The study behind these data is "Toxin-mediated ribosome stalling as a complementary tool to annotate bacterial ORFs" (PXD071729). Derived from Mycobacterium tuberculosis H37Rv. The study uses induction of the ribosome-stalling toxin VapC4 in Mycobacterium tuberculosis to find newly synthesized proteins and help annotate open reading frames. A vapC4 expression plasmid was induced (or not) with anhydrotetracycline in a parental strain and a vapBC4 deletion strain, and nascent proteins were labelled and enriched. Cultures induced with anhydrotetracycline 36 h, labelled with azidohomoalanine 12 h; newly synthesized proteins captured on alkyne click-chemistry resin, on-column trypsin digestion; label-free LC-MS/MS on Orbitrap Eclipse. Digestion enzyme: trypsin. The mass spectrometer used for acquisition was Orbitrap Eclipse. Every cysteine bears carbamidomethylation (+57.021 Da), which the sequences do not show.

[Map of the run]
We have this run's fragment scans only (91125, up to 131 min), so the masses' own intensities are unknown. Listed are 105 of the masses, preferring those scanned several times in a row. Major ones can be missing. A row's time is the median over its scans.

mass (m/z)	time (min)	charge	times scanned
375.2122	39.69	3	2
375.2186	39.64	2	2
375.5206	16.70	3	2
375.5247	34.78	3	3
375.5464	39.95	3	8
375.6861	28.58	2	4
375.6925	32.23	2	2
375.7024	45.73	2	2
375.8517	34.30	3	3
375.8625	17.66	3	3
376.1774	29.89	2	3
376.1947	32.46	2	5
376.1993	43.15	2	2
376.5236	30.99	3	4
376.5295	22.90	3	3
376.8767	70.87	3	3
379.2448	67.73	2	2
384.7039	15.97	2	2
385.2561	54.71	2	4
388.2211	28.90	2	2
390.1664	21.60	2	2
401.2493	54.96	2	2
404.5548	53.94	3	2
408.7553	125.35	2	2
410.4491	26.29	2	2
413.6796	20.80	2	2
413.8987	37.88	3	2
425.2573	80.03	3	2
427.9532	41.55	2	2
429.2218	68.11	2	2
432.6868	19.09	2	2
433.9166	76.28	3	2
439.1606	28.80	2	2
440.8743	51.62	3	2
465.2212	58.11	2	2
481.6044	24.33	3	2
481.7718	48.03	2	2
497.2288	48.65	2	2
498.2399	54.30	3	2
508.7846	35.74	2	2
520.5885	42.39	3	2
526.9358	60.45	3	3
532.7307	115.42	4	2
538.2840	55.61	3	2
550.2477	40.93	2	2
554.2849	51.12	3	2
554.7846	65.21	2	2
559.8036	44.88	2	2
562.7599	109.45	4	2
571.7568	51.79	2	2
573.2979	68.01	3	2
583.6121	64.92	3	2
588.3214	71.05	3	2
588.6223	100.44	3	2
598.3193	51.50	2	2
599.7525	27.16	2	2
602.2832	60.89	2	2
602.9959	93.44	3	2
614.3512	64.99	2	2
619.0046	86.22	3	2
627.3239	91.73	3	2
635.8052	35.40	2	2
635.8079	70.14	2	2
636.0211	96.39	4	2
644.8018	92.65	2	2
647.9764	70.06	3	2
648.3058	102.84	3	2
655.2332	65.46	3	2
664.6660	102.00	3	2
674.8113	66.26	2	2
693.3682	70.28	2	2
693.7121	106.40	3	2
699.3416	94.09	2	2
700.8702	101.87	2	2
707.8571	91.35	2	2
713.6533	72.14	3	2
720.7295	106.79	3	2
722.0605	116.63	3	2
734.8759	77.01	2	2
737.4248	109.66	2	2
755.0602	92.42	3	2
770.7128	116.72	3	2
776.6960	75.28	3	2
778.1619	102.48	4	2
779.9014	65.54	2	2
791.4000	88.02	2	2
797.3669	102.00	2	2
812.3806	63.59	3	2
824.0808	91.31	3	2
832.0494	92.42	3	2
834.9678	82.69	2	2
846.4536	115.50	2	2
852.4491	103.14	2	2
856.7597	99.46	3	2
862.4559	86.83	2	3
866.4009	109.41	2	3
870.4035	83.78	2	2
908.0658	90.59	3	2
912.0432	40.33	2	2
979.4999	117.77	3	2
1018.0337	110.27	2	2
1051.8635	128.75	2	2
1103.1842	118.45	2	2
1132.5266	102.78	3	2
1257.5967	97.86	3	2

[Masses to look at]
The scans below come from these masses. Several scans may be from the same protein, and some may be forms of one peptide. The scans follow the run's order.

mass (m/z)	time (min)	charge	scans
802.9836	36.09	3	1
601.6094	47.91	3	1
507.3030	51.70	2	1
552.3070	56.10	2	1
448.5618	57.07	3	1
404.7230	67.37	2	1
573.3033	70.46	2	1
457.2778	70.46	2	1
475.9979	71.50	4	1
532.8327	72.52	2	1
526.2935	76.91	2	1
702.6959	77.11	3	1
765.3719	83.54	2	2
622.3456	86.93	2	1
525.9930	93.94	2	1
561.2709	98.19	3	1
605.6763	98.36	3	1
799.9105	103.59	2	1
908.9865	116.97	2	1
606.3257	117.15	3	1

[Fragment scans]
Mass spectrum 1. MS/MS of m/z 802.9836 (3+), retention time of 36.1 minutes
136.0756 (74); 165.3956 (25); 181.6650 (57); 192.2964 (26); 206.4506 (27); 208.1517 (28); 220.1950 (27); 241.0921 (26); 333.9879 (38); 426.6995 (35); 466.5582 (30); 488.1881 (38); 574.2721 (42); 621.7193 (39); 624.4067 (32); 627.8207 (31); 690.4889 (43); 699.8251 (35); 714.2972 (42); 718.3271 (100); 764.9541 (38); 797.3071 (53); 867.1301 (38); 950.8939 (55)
Ions assigned: none made
Peptide candidates: no reliable match

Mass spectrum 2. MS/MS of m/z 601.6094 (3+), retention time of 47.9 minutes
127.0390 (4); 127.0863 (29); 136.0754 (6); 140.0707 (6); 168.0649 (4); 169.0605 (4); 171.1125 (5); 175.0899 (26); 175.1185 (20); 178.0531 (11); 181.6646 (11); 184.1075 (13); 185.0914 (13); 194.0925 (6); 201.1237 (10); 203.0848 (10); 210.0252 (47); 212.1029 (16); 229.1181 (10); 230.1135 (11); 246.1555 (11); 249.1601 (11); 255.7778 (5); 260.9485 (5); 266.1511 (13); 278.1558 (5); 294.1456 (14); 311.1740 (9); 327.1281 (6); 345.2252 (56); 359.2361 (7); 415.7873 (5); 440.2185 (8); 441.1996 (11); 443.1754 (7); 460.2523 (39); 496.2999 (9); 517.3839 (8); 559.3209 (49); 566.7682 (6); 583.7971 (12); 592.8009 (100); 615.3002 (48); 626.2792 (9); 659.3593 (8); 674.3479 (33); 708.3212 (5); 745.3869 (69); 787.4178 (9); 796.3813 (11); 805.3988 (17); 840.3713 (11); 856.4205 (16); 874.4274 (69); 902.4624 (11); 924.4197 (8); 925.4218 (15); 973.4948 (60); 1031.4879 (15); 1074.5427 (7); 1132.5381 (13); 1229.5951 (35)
Ions assigned: {"Y immonium": 136.0754, "a(2)": 175.0899, "y(1)": 175.1185, "b(2)": 203.0848, "y(2)": 246.1555, "y(3)": 359.2361, "PTED internal": 443.1754, "y(4)": 496.2999, "y(9)(2+)": 566.7682, "y(10)(2+)": 615.3002, "y(5)": 659.3593, "y(12)(2+)": 708.3212, "y(6)": 787.4178, "y(7)": 902.4624, "y(8)": 1031.4879, "y(9)": 1132.5381, "y(10)": 1229.5951}
Peptide candidates:
#1 AMANGEPTEDQYHIAR (confidence 99%)

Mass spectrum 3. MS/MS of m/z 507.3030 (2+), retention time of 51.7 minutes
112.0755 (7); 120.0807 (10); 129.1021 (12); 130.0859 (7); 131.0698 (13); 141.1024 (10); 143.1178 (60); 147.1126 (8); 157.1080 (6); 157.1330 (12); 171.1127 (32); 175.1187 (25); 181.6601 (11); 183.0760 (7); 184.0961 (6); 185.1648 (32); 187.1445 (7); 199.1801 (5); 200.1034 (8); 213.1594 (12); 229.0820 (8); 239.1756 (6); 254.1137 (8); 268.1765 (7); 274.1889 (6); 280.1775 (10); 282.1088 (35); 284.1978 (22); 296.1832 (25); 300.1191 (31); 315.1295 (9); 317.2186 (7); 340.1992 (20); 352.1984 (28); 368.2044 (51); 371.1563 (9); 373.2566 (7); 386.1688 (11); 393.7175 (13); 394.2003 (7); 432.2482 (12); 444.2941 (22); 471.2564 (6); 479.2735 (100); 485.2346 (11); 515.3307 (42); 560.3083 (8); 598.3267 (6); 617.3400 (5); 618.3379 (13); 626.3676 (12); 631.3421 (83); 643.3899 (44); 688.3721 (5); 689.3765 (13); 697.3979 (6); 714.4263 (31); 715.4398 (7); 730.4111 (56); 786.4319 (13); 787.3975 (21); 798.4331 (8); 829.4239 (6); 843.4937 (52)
Ions assigned: {"y(1)-H2O": 129.1021, "y(1)-NH3": 130.0859, "a(2)": 143.1178, "y(1)": 147.1126, "b(2)": 171.1127, "b(3)": 284.1978, "AQD internal": 315.1295, "y(3)": 317.2186, "AQDA internal": 386.1688, "y(4)": 432.2482, "y(5)": 560.3083, "y(6)": 631.3421, "b(7)": 697.3979, "y(7)": 730.4111, "y(8)": 843.4937}
Peptide candidates:
#1 AVLVAQDAVK (confidence 99%)

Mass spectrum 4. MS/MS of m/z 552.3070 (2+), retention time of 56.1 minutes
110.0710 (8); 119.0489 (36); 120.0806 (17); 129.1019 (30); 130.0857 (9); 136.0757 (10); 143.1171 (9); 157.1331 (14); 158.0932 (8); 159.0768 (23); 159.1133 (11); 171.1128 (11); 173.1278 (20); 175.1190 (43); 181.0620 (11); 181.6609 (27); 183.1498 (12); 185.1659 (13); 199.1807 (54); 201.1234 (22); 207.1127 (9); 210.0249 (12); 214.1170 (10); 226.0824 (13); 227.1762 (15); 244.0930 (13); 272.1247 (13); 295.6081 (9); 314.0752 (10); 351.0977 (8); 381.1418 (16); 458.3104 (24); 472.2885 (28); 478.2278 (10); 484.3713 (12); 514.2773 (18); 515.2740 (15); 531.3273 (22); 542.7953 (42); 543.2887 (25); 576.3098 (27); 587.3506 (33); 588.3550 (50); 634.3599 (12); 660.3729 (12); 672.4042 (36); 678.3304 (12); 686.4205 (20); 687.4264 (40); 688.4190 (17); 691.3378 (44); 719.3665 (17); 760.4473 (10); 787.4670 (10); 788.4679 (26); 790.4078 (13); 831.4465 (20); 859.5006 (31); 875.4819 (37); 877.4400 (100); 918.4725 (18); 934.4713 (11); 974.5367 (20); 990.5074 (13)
Ions assigned: {"y(1)-NH3": 158.0932, "y(1)": 175.1190, "a(2)": 199.1807, "b(2)": 227.1762, "y(5)": 576.3098, "y(6)": 691.3378, "y(7)": 790.4078, "y(8)": 877.4400}
Peptide candidates:
#1 LLSVDSTNVR (confidence 99%)
Likely interfering peptide: QDATVEVAIR/2 at m/z 551.30, with b(2) 244.0930, y(4) 458.3104, y(5) 587.3506, y(6) 686.4205, y(7) 787.4670

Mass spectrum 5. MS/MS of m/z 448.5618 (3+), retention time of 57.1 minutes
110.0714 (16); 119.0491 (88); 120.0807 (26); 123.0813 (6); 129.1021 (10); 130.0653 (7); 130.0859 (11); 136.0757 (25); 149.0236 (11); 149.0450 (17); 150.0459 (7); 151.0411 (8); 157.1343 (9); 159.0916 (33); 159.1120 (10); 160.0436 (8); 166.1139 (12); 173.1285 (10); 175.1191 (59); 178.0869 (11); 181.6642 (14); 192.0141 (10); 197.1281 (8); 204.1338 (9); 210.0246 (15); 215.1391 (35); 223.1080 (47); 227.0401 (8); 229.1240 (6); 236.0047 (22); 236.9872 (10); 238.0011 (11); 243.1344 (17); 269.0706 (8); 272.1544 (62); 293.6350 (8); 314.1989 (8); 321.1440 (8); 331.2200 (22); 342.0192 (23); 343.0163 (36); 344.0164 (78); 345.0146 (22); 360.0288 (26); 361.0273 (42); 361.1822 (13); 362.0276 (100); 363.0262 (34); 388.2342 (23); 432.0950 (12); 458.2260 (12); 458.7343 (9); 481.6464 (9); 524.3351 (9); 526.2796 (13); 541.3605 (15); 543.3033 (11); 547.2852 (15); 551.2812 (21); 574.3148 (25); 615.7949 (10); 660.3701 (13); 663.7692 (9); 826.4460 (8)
Ions assigned: {"W immonium": 159.0916, "y(2)(2+)": 166.1139, "y(1)": 175.1191, "a(2)": 215.1391, "b(2)": 243.1344, "y(4)(2+)": 272.1544, "y(2)": 331.2200, "y(7)(2+)": 458.2260, "y(4)-NH3": 526.2796, "y(4)": 543.3033, "y(9)(2+)": 551.2812, "y(10)(2+)": 615.7949}
Peptide candidates:
#1 IESVWADPDRR (confidence 99%)

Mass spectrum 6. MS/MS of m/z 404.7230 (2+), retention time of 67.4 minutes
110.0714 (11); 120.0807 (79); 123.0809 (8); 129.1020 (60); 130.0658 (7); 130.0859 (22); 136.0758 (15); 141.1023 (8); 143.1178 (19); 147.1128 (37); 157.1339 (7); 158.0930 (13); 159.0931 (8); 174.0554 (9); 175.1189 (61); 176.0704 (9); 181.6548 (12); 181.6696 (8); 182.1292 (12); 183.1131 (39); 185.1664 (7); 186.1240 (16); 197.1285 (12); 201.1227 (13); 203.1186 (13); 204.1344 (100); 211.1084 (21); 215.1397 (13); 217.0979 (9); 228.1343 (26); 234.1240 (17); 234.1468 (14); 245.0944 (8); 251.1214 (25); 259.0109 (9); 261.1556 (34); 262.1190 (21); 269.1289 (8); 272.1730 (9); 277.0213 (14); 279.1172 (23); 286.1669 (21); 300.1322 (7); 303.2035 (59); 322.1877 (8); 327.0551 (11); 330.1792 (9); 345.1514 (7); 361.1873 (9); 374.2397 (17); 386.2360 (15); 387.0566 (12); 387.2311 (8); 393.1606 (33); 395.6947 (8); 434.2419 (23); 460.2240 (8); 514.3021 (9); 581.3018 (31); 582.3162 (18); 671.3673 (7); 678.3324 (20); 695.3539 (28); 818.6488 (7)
Ions assigned: {"F immonium": 120.0807, "y(1)-H2O": 129.1020, "y(1)-NH3": 130.0859, "y(1)": 147.1128, "y(2)-H2O": 186.1240, "y(2)": 204.1344, "b(2)-NH3": 211.1084, "b(2)": 228.1343, "y(3)": 303.2035, "NFM internal": 393.1606, "y(4)": 434.2419, "y(6)-NH3": 678.3324, "y(6)": 695.3539}
Peptide candidates:
#1 LNFMVGK (confidence 99%)

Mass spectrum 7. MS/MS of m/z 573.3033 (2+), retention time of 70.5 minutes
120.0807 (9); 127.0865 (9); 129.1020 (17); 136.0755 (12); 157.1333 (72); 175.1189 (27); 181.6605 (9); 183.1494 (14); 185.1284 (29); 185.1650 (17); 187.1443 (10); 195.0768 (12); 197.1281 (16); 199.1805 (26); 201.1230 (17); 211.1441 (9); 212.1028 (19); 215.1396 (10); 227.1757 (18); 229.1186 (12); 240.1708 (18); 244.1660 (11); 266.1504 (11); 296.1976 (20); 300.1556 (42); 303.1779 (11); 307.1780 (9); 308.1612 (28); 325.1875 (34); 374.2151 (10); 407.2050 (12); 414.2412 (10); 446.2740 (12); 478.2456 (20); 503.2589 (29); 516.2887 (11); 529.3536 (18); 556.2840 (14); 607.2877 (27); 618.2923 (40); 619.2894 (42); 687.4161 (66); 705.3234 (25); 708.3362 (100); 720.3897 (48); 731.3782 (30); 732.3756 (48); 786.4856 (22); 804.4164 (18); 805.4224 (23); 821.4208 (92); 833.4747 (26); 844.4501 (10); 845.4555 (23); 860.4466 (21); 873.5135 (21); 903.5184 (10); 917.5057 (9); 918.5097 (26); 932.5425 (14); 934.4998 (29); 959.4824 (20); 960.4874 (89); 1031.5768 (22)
Ions assigned: {"y(1)": 175.1189, "b(2)-NH3": 195.0768, "b(2)": 212.1028, "b(3)-H2O": 307.1780, "b(3)-NH3": 308.1612, "b(3)": 325.1875, "y(3)": 407.2050, "y(4)": 478.2456, "y(5)": 607.2877, "y(6)": 708.3362, "y(7)": 821.4208, "y(8)": 934.4998}
Peptide candidates:
#1 NPLLTEAMTR (confidence 99%)
Likely interfering peptide: AIDLIDEAGAR/2 at m/z 572.30, with b(2) 185.1284, b(3) 300.1556, y(3) 303.1779, y(4) 374.2151, y(5) 503.2589, y(8) 844.4501, y(9) 959.4824

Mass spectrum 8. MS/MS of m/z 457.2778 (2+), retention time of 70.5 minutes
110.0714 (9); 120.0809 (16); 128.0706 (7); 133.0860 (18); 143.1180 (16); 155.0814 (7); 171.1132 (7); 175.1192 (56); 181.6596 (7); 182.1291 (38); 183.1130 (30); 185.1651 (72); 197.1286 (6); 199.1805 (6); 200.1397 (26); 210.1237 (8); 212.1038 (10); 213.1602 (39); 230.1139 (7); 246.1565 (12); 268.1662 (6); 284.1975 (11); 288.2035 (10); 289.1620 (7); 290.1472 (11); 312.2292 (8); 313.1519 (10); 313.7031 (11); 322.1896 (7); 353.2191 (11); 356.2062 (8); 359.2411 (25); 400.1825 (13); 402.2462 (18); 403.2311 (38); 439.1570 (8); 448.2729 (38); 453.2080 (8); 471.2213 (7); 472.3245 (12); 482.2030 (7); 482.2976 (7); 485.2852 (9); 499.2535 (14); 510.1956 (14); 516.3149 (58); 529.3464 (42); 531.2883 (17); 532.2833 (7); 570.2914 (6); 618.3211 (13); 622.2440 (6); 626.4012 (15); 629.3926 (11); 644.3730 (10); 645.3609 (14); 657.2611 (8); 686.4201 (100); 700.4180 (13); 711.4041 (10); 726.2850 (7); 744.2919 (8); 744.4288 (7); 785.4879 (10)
Ions assigned: {"y(1)": 175.1192, "a(2)": 200.1397, "b(2)-H2O": 210.1237, "GLL internal": 284.1975, "y(2)": 290.1472, "y(3)": 403.2311, "prec-H2O(2+)": 448.2729, "y(4)": 516.3149, "y(5)": 629.3926, "y(6)": 686.4201, "y(7)": 785.4879}
Peptide candidates:
#1 QVGLLLDR (confidence 99%)

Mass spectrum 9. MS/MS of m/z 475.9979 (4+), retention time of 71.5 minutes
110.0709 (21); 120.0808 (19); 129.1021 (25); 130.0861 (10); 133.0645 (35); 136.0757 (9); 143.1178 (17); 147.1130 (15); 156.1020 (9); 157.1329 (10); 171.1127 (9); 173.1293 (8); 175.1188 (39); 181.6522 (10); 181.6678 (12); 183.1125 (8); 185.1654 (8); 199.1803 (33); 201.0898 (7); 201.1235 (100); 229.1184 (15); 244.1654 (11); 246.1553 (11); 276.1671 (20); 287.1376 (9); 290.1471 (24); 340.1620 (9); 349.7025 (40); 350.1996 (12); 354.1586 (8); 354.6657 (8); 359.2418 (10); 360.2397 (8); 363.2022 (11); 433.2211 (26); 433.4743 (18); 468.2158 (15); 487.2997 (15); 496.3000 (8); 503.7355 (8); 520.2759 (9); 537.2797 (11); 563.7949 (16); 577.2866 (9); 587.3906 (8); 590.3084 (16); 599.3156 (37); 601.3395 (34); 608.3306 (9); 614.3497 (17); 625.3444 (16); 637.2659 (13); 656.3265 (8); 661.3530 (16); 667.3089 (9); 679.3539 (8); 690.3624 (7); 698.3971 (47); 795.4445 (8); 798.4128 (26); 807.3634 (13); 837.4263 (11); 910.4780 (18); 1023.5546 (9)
Ions assigned: {"H immonium": 110.0709, "a(2)": 143.1178, "b(2)": 171.1127, "y(1)": 175.1188, "y(17)(4+)": 433.2211, "y(17)(4+) isotope": 433.4743, "y(4)": 496.3000, "y(17)(3+)": 577.2866, "y(5)": 625.3444, "y(7)": 795.4445, "y(8)": 910.4780, "y(9)": 1023.5546}
Peptide candidates:
#1 VAPGGDATAHLDAVEAHLR selected as M+1 (confidence 90%)

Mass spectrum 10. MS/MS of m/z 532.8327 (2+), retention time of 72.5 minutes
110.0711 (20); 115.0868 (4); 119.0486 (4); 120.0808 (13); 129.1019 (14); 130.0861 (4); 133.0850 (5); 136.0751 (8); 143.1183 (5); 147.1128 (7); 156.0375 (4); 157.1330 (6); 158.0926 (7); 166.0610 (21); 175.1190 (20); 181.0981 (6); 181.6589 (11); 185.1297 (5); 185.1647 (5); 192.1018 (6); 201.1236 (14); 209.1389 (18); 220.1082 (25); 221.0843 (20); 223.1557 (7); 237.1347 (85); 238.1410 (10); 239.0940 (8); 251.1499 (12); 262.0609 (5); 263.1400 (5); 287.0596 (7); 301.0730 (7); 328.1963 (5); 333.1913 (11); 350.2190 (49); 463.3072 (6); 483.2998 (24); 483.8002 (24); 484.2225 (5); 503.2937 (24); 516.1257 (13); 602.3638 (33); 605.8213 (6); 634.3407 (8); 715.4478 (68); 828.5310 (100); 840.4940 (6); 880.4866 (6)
Ions assigned: {"H immonium": 110.0711, "AL-CO internal": 157.1330, "y(1)-NH3": 158.0926, "y(1)": 175.1190, "AL internal": 185.1297, "a(2)": 209.1389, "HL-CO internal": 223.1557, "b(2)": 237.1347, "HL internal": 251.1499, "y(3)-NH3": 328.1963, "b(3)": 350.2190, "b(4)": 463.3072, "y(9)(2+)": 483.2998, "y(9)(2+) isotope": 483.8002, "y(5)": 503.2937, "y(6)": 602.3638, "y(7)": 715.4478, "y(8)": 828.5310}
Peptide candidates:
#1 VHLLVSALGR (confidence 99%)

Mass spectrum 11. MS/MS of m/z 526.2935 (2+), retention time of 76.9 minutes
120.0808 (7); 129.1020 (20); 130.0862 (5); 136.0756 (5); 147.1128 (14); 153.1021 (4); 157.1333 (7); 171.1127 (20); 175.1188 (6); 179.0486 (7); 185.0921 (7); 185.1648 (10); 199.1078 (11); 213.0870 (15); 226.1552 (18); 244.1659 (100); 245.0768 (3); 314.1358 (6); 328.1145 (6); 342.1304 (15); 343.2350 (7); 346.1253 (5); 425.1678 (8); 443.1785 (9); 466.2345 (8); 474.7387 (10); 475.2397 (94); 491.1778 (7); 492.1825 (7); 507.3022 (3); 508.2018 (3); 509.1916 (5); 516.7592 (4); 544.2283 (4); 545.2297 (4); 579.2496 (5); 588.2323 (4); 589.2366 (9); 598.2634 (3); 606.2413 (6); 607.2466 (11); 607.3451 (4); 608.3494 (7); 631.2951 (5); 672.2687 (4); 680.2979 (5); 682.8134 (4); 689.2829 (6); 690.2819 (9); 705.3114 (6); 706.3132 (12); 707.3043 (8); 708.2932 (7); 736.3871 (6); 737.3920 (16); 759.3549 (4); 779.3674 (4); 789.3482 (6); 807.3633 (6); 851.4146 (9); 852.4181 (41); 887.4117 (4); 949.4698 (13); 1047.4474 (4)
Ions assigned: none made
Peptide candidates: none found

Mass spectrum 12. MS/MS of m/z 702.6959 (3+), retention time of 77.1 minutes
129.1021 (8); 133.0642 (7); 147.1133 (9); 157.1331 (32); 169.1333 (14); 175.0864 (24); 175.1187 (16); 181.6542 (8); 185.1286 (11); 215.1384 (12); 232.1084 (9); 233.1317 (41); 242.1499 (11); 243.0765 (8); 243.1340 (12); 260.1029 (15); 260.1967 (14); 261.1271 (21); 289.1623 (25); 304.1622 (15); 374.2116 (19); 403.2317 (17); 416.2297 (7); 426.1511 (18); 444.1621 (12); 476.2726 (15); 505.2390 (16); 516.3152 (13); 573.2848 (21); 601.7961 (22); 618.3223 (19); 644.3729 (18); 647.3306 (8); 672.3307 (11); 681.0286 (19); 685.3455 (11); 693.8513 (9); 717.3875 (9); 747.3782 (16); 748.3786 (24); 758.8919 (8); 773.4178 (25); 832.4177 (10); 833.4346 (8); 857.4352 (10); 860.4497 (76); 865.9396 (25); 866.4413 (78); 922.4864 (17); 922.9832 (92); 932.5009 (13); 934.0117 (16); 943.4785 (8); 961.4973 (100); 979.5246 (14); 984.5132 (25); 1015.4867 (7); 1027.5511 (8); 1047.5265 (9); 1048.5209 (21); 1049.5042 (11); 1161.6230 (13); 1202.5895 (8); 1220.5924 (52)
Ions assigned: none made
Peptide candidates: no confident match
Some peaks fit a peptide that may have been co-isolated: M[Oxidation]LISQRPTLSEDVLTDNR/3 at m/z 702.03, with y(1) 175.1187, b(2) 261.1271, y(2) 289.1623, b(3) 374.2116, y(4) 505.2390, y(5) 618.3223, y(6) 717.3875, y(7) 832.4177

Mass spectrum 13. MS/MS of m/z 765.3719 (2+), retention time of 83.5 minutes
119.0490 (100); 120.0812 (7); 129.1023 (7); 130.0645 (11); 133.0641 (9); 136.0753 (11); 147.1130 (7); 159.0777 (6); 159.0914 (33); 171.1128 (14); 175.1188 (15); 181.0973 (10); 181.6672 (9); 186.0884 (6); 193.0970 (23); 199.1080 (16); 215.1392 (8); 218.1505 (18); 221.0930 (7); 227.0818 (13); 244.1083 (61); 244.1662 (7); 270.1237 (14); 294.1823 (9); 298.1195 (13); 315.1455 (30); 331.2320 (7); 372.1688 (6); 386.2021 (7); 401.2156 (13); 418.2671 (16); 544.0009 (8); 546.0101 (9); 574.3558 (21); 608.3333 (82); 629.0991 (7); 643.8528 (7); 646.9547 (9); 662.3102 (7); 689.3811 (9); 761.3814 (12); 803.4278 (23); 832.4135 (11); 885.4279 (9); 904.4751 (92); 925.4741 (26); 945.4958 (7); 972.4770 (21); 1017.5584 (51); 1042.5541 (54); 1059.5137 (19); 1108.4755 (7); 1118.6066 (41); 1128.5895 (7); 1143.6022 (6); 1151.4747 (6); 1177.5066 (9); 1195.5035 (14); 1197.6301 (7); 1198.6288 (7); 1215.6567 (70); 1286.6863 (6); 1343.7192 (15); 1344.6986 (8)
Ions assigned: {"F immonium": 120.0812, "W immonium": 159.0914, "y(1)": 175.1188, "b(2)": 186.0884, "b(3)": 372.1688, "y(8)": 972.4770, "y(9)": 1059.5137}
Peptide candidates:
#1 GQWVSPPFEPTER (confidence 55%)
Likely interfering peptide: WGAPTITNDGVSIAK/2 at m/z 765.40, with y(1) 147.1130, y(2) 218.1505, b(2) 244.1083, b(3) 315.1455, y(3) 331.2320, y(4) 418.2671, y(6) 574.3558, y(7) 689.3811, y(8) 803.4278, y(9) 904.4751, y(10) 1017.5584, y(11) 1118.6066, y(12) 1215.6567, y(14) 1343.7192

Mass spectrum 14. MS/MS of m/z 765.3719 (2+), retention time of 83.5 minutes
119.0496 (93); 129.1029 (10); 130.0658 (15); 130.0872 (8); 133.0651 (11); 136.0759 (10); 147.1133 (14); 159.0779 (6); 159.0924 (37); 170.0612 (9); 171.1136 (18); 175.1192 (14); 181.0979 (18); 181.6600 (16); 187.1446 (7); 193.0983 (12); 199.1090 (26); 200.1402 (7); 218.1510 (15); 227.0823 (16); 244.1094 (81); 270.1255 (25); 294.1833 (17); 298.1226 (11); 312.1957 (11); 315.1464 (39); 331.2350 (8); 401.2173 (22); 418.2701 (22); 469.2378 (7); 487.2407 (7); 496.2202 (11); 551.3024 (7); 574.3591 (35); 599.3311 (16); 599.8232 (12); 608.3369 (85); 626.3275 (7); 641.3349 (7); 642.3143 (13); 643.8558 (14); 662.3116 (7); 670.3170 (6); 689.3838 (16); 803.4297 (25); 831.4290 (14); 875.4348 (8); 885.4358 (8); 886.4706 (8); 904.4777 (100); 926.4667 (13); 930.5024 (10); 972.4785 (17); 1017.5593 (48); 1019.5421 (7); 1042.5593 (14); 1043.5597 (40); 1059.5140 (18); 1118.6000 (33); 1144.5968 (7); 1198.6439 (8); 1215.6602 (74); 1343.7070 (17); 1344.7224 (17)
Ions assigned: {"W immonium": 159.0924, "y(1)": 175.1192, "y(7)": 875.4348, "y(8)": 972.4785, "y(9)": 1059.5140}
Peptide candidates:
#1 GQWVSPPFEPTER (confidence 50%)
Likely interfering peptide: WGAPTITNDGVSIAK/2 at m/z 765.40, with y(1) 147.1133, y(2) 218.1510, b(2) 244.1094, b(3) 315.1464, y(3) 331.2350, y(6) 574.3591, b(6) 626.3275, y(7) 689.3838, y(8) 803.4297, y(9) 904.4777, y(10) 1017.5593, y(11) 1118.6000, y(12) 1215.6602

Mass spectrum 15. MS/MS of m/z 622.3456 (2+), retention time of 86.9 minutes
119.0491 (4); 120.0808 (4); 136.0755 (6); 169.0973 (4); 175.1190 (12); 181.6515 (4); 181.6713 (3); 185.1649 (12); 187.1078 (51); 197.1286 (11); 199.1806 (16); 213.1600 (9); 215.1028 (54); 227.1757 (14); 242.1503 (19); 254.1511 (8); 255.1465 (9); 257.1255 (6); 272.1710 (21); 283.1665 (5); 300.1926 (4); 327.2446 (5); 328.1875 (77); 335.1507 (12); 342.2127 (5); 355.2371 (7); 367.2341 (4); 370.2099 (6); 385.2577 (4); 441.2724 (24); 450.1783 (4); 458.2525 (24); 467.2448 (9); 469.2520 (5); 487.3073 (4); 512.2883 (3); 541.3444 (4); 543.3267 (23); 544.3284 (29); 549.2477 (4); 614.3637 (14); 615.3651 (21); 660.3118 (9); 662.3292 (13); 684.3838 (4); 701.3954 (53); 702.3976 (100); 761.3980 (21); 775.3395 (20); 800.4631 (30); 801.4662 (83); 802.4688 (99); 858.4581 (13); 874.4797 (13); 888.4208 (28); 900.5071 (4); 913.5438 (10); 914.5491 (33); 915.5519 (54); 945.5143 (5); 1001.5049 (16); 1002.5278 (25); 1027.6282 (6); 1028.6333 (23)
Ions assigned: {"y(1)": 175.1190, "b(3)": 242.1503, "y(2)": 335.1507, "a(5)": 342.2127, "b(5)": 370.2099, "y(3)": 450.1783, "y(4)": 549.2477, "y(5)": 662.3292, "y(6)": 761.3980, "y(7)": 874.4797, "y(8)": 945.5143, "y(9)": 1002.5278}
Peptide candidates:
#1 GAIGAIVLVDCR (confidence 90%)
Likely interfering peptide: DVLLVSAGTIPR/2 at m/z 620.87, with b(2) 215.1028, y(2) 272.1710, b(3) 328.1875, y(3) 385.2577, b(4) 441.2724, y(5) 543.3267, y(6) 614.3637, y(7) 701.3954, y(8) 800.4631, y(9) 913.5438

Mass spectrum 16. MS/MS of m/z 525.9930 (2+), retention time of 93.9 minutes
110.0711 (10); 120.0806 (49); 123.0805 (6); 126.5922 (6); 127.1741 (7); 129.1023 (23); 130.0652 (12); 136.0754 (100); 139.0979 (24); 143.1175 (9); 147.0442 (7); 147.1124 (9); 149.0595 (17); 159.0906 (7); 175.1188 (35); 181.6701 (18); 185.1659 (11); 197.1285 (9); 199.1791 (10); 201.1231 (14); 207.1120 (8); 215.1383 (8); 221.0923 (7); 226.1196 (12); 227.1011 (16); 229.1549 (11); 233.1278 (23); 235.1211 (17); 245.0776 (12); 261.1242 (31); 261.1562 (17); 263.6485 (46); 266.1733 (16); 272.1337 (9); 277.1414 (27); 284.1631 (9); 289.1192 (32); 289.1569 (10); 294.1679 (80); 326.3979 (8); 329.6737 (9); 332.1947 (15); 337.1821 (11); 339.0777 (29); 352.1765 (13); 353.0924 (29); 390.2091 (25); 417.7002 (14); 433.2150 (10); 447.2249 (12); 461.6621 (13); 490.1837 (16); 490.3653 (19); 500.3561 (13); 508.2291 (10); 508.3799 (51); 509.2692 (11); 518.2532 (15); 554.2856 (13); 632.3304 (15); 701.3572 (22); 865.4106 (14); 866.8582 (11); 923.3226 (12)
Ions assigned: none made
Peptide candidates: no reliable match

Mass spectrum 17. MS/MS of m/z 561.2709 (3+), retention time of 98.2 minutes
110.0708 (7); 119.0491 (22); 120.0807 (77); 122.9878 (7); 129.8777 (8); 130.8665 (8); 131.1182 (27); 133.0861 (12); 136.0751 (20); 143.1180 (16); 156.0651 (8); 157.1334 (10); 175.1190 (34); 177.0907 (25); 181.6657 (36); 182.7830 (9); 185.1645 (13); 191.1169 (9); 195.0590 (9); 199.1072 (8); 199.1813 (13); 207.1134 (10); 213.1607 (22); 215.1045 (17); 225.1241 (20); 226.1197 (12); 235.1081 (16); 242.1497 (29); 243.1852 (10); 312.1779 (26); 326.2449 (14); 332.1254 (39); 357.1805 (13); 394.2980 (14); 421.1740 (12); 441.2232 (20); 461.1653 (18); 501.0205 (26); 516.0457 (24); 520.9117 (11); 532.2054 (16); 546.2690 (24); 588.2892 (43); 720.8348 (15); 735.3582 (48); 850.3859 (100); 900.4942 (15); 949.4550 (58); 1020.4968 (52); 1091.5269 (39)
Ions assigned: {"H immonium": 110.0708, "F immonium": 120.0807, "y(1)": 175.1190, "SF-CO internal": 207.1134, "VD internal": 215.1045, "b(2)-NH3": 225.1241, "SF internal": 235.1081, "b(2)": 242.1497, "y(2)": 312.1779, "b(3)": 357.1805, "DSFA internal": 421.1740, "y(3)": 441.2232, "y(9)(2+)": 546.2690, "y(4)": 588.2892, "y(12)(2+)": 720.8348, "y(5)": 735.3582, "y(6)": 850.3859, "y(7)": 949.4550, "y(8)": 1020.4968, "y(9)": 1091.5269}
Peptide candidates:
#1 LQDSFAAVDFFEHR (confidence 99%)

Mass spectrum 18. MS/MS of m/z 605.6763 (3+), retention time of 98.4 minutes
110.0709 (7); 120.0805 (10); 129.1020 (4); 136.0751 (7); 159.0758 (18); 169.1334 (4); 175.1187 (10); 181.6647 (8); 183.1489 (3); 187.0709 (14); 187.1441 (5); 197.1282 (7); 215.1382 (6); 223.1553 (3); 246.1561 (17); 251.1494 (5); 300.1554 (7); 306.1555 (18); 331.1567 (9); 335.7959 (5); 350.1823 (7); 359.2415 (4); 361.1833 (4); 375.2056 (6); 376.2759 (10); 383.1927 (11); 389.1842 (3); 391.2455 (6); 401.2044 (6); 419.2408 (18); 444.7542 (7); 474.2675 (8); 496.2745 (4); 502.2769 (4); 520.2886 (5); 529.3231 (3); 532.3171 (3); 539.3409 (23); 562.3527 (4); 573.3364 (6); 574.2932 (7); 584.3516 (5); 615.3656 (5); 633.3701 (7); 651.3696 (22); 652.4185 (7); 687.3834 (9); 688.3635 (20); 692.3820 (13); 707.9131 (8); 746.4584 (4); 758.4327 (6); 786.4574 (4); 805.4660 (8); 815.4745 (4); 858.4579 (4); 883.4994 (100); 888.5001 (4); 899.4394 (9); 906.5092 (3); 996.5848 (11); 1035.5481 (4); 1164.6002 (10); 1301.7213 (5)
Ions assigned: {"H immonium": 110.0709, "a(2)": 159.0758, "PV-CO internal": 169.1334, "y(1)": 175.1187, "b(2)": 187.0709, "LT-CO internal": 187.1441, "PV internal": 197.1282, "LT internal": 215.1382, "HI-CO internal": 223.1553, "y(2)": 246.1561, "HI internal": 251.1494, "b(3)": 300.1554, "PAH internal": 306.1555, "y(3)": 361.1833, "b(4)-H2O": 383.1927, "b(4)": 401.2044, "LPAH internal": 419.2408, "b(5)-H2O": 496.2745, "y(5)": 574.2932, "PAHIPV internal": 615.3656, "y(12)(2+)": 651.3696, "y(6)": 687.3834, "y(13)(2+)": 707.9131, "y(14)(2+)": 758.4327, "y(8)": 883.4994, "y(9)": 996.5848, "y(12)": 1301.7213}
Peptide candidates:
#1 DALTLPAHIPVINVDAR (confidence 99%)
Likely interfering peptide: IAILDETDSGLDVDALR/3 at m/z 605.98, with y(3) 359.2415, y(4) 474.2675, y(5) 573.3364, y(6) 688.3635

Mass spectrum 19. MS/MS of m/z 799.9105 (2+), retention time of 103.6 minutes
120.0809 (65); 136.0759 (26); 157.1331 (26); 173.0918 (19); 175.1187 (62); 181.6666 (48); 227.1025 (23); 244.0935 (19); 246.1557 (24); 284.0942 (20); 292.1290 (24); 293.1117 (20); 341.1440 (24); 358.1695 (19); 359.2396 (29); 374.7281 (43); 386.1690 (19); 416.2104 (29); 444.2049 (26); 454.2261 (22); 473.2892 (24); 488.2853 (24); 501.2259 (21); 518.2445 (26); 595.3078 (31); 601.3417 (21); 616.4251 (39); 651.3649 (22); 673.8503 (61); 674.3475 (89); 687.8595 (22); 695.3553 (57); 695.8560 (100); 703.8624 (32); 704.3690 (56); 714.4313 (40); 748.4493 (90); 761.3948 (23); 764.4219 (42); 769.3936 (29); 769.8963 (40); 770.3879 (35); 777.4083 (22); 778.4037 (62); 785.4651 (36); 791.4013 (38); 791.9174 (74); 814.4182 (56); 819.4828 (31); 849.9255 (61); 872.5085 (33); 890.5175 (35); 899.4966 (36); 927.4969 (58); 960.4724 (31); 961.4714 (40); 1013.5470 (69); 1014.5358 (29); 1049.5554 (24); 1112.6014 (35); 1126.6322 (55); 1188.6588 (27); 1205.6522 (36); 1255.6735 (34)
Ions assigned: none made
Peptide candidates: none found

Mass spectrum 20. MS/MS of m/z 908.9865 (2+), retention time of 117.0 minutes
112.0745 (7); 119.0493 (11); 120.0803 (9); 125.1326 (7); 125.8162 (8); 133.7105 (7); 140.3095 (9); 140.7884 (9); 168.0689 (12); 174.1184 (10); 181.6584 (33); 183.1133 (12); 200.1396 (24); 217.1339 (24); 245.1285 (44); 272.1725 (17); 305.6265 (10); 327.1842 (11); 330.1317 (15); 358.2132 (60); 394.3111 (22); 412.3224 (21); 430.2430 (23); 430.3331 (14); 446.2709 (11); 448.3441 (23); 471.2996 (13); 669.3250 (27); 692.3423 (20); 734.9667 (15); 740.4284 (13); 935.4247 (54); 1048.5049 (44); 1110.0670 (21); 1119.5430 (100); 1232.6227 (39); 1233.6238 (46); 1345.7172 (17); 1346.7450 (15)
Ions assigned: {"F immonium": 120.0803, "a(2)": 200.1396, "y(2)": 272.1725, "LPF internal": 358.2132, "y(4)": 430.2430, "LPFL internal": 471.2996, "y(6)": 692.3423, "y(8)": 935.4247, "y(9)": 1048.5049, "y(10)": 1119.5430, "y(11)": 1232.6227, "y(11) isotope": 1233.6238, "y(12)": 1345.7172}
Peptide candidates:
#1 NLPFLIAINEFDSAPR (confidence 99%)

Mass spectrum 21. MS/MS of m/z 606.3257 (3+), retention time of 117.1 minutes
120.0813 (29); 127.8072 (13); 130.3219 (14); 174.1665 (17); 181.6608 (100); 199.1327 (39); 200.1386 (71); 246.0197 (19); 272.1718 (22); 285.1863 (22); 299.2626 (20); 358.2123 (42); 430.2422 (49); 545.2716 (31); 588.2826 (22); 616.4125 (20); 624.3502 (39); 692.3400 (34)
The same neutral mass as scan 20, in a different charge state and at about the same time. Shared peaks include scan 20's y(2), y(4) and y(6).
Ions assigned: {"F immonium": 120.0813, "a(2)": 200.1386, "y(2)": 272.1718, "LPF internal": 358.2123, "y(4)": 430.2422, "y(5)": 545.2716, "y(6)": 692.3400}
Peptide candidates:
#1 NLPFLIAINEFDSAPR (confidence 90%)

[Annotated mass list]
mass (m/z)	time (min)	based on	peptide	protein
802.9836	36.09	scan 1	no label	-
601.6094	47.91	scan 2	AMANGEPTEDQYHIAR	kstR
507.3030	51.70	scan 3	AVLVAQDAVK	Adenylate cyclase (ATP pyrophosphate-lyase) (Adenylyl cyclase) (P94982)
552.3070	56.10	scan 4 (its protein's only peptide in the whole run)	LLSVDSTNVR	Possible transposase (L0T897) (rests on one peptide)
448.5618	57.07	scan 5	IESVWADPDRR	Peptidase M20 dimerisation domain-containing protein (I6X4J0)
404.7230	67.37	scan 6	LNFMVGK	kstR
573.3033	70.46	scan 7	NPLLTEAMTR	kstR
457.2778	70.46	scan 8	QVGLLLDR	Zinc metalloprotease (A0A655AJF8)
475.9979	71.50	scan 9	VAPGGDATAHLDAVEAHLR selected as M+1	Peptidase M20 dimerisation domain-containing protein (I6X4J0)
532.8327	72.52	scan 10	VHLLVSALGR	kstR
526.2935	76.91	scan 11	no label	-
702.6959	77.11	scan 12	no label	-
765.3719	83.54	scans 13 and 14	GQWVSPPFEPTER (uncertain)	Peptidase M20 dimerisation domain-containing protein (I6X4J0), if the peptide is right
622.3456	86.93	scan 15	GAIGAIVLVDCR	Probable ATP/GTP-binding protein (O50391)
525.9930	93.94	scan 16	no label	-
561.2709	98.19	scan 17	LQDSFAAVDFFEHR	Probable ATP/GTP-binding protein (O50391)
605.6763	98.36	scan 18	DALTLPAHIPVINVDAR	Probable ATP/GTP-binding protein (O50391)
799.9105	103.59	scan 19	no label	-
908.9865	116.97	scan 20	NLPFLIAINEFDSAPR	Probable ATP/GTP-binding protein (O50391)
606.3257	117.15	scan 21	NLPFLIAINEFDSAPR	Probable ATP/GTP-binding protein (O50391)

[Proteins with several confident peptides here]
- Scans 2, 6, 7 and 10: 4 peptides of HTH-type transcriptional repressor KstR (kstR, P96856). These scans cover residues 82-91, 114-120, 128-137 and 164-179 of its 220 residues.
- Scans 5 and 9: 2 peptides of Peptidase M20 dimerisation domain-containing protein (Rv2522c, I6X4J0). These scans cover residues 45-55 and 336-354 of its 470 residues. Scans 13 and 14 may belong here too.
- Scans 15, 17, 18, 20 and 21: 4 peptides of Probable ATP/GTP-binding protein (Rv3362c, O50391). These scans cover residues 102-113, 115-144 and 152-168 of its 193 residues.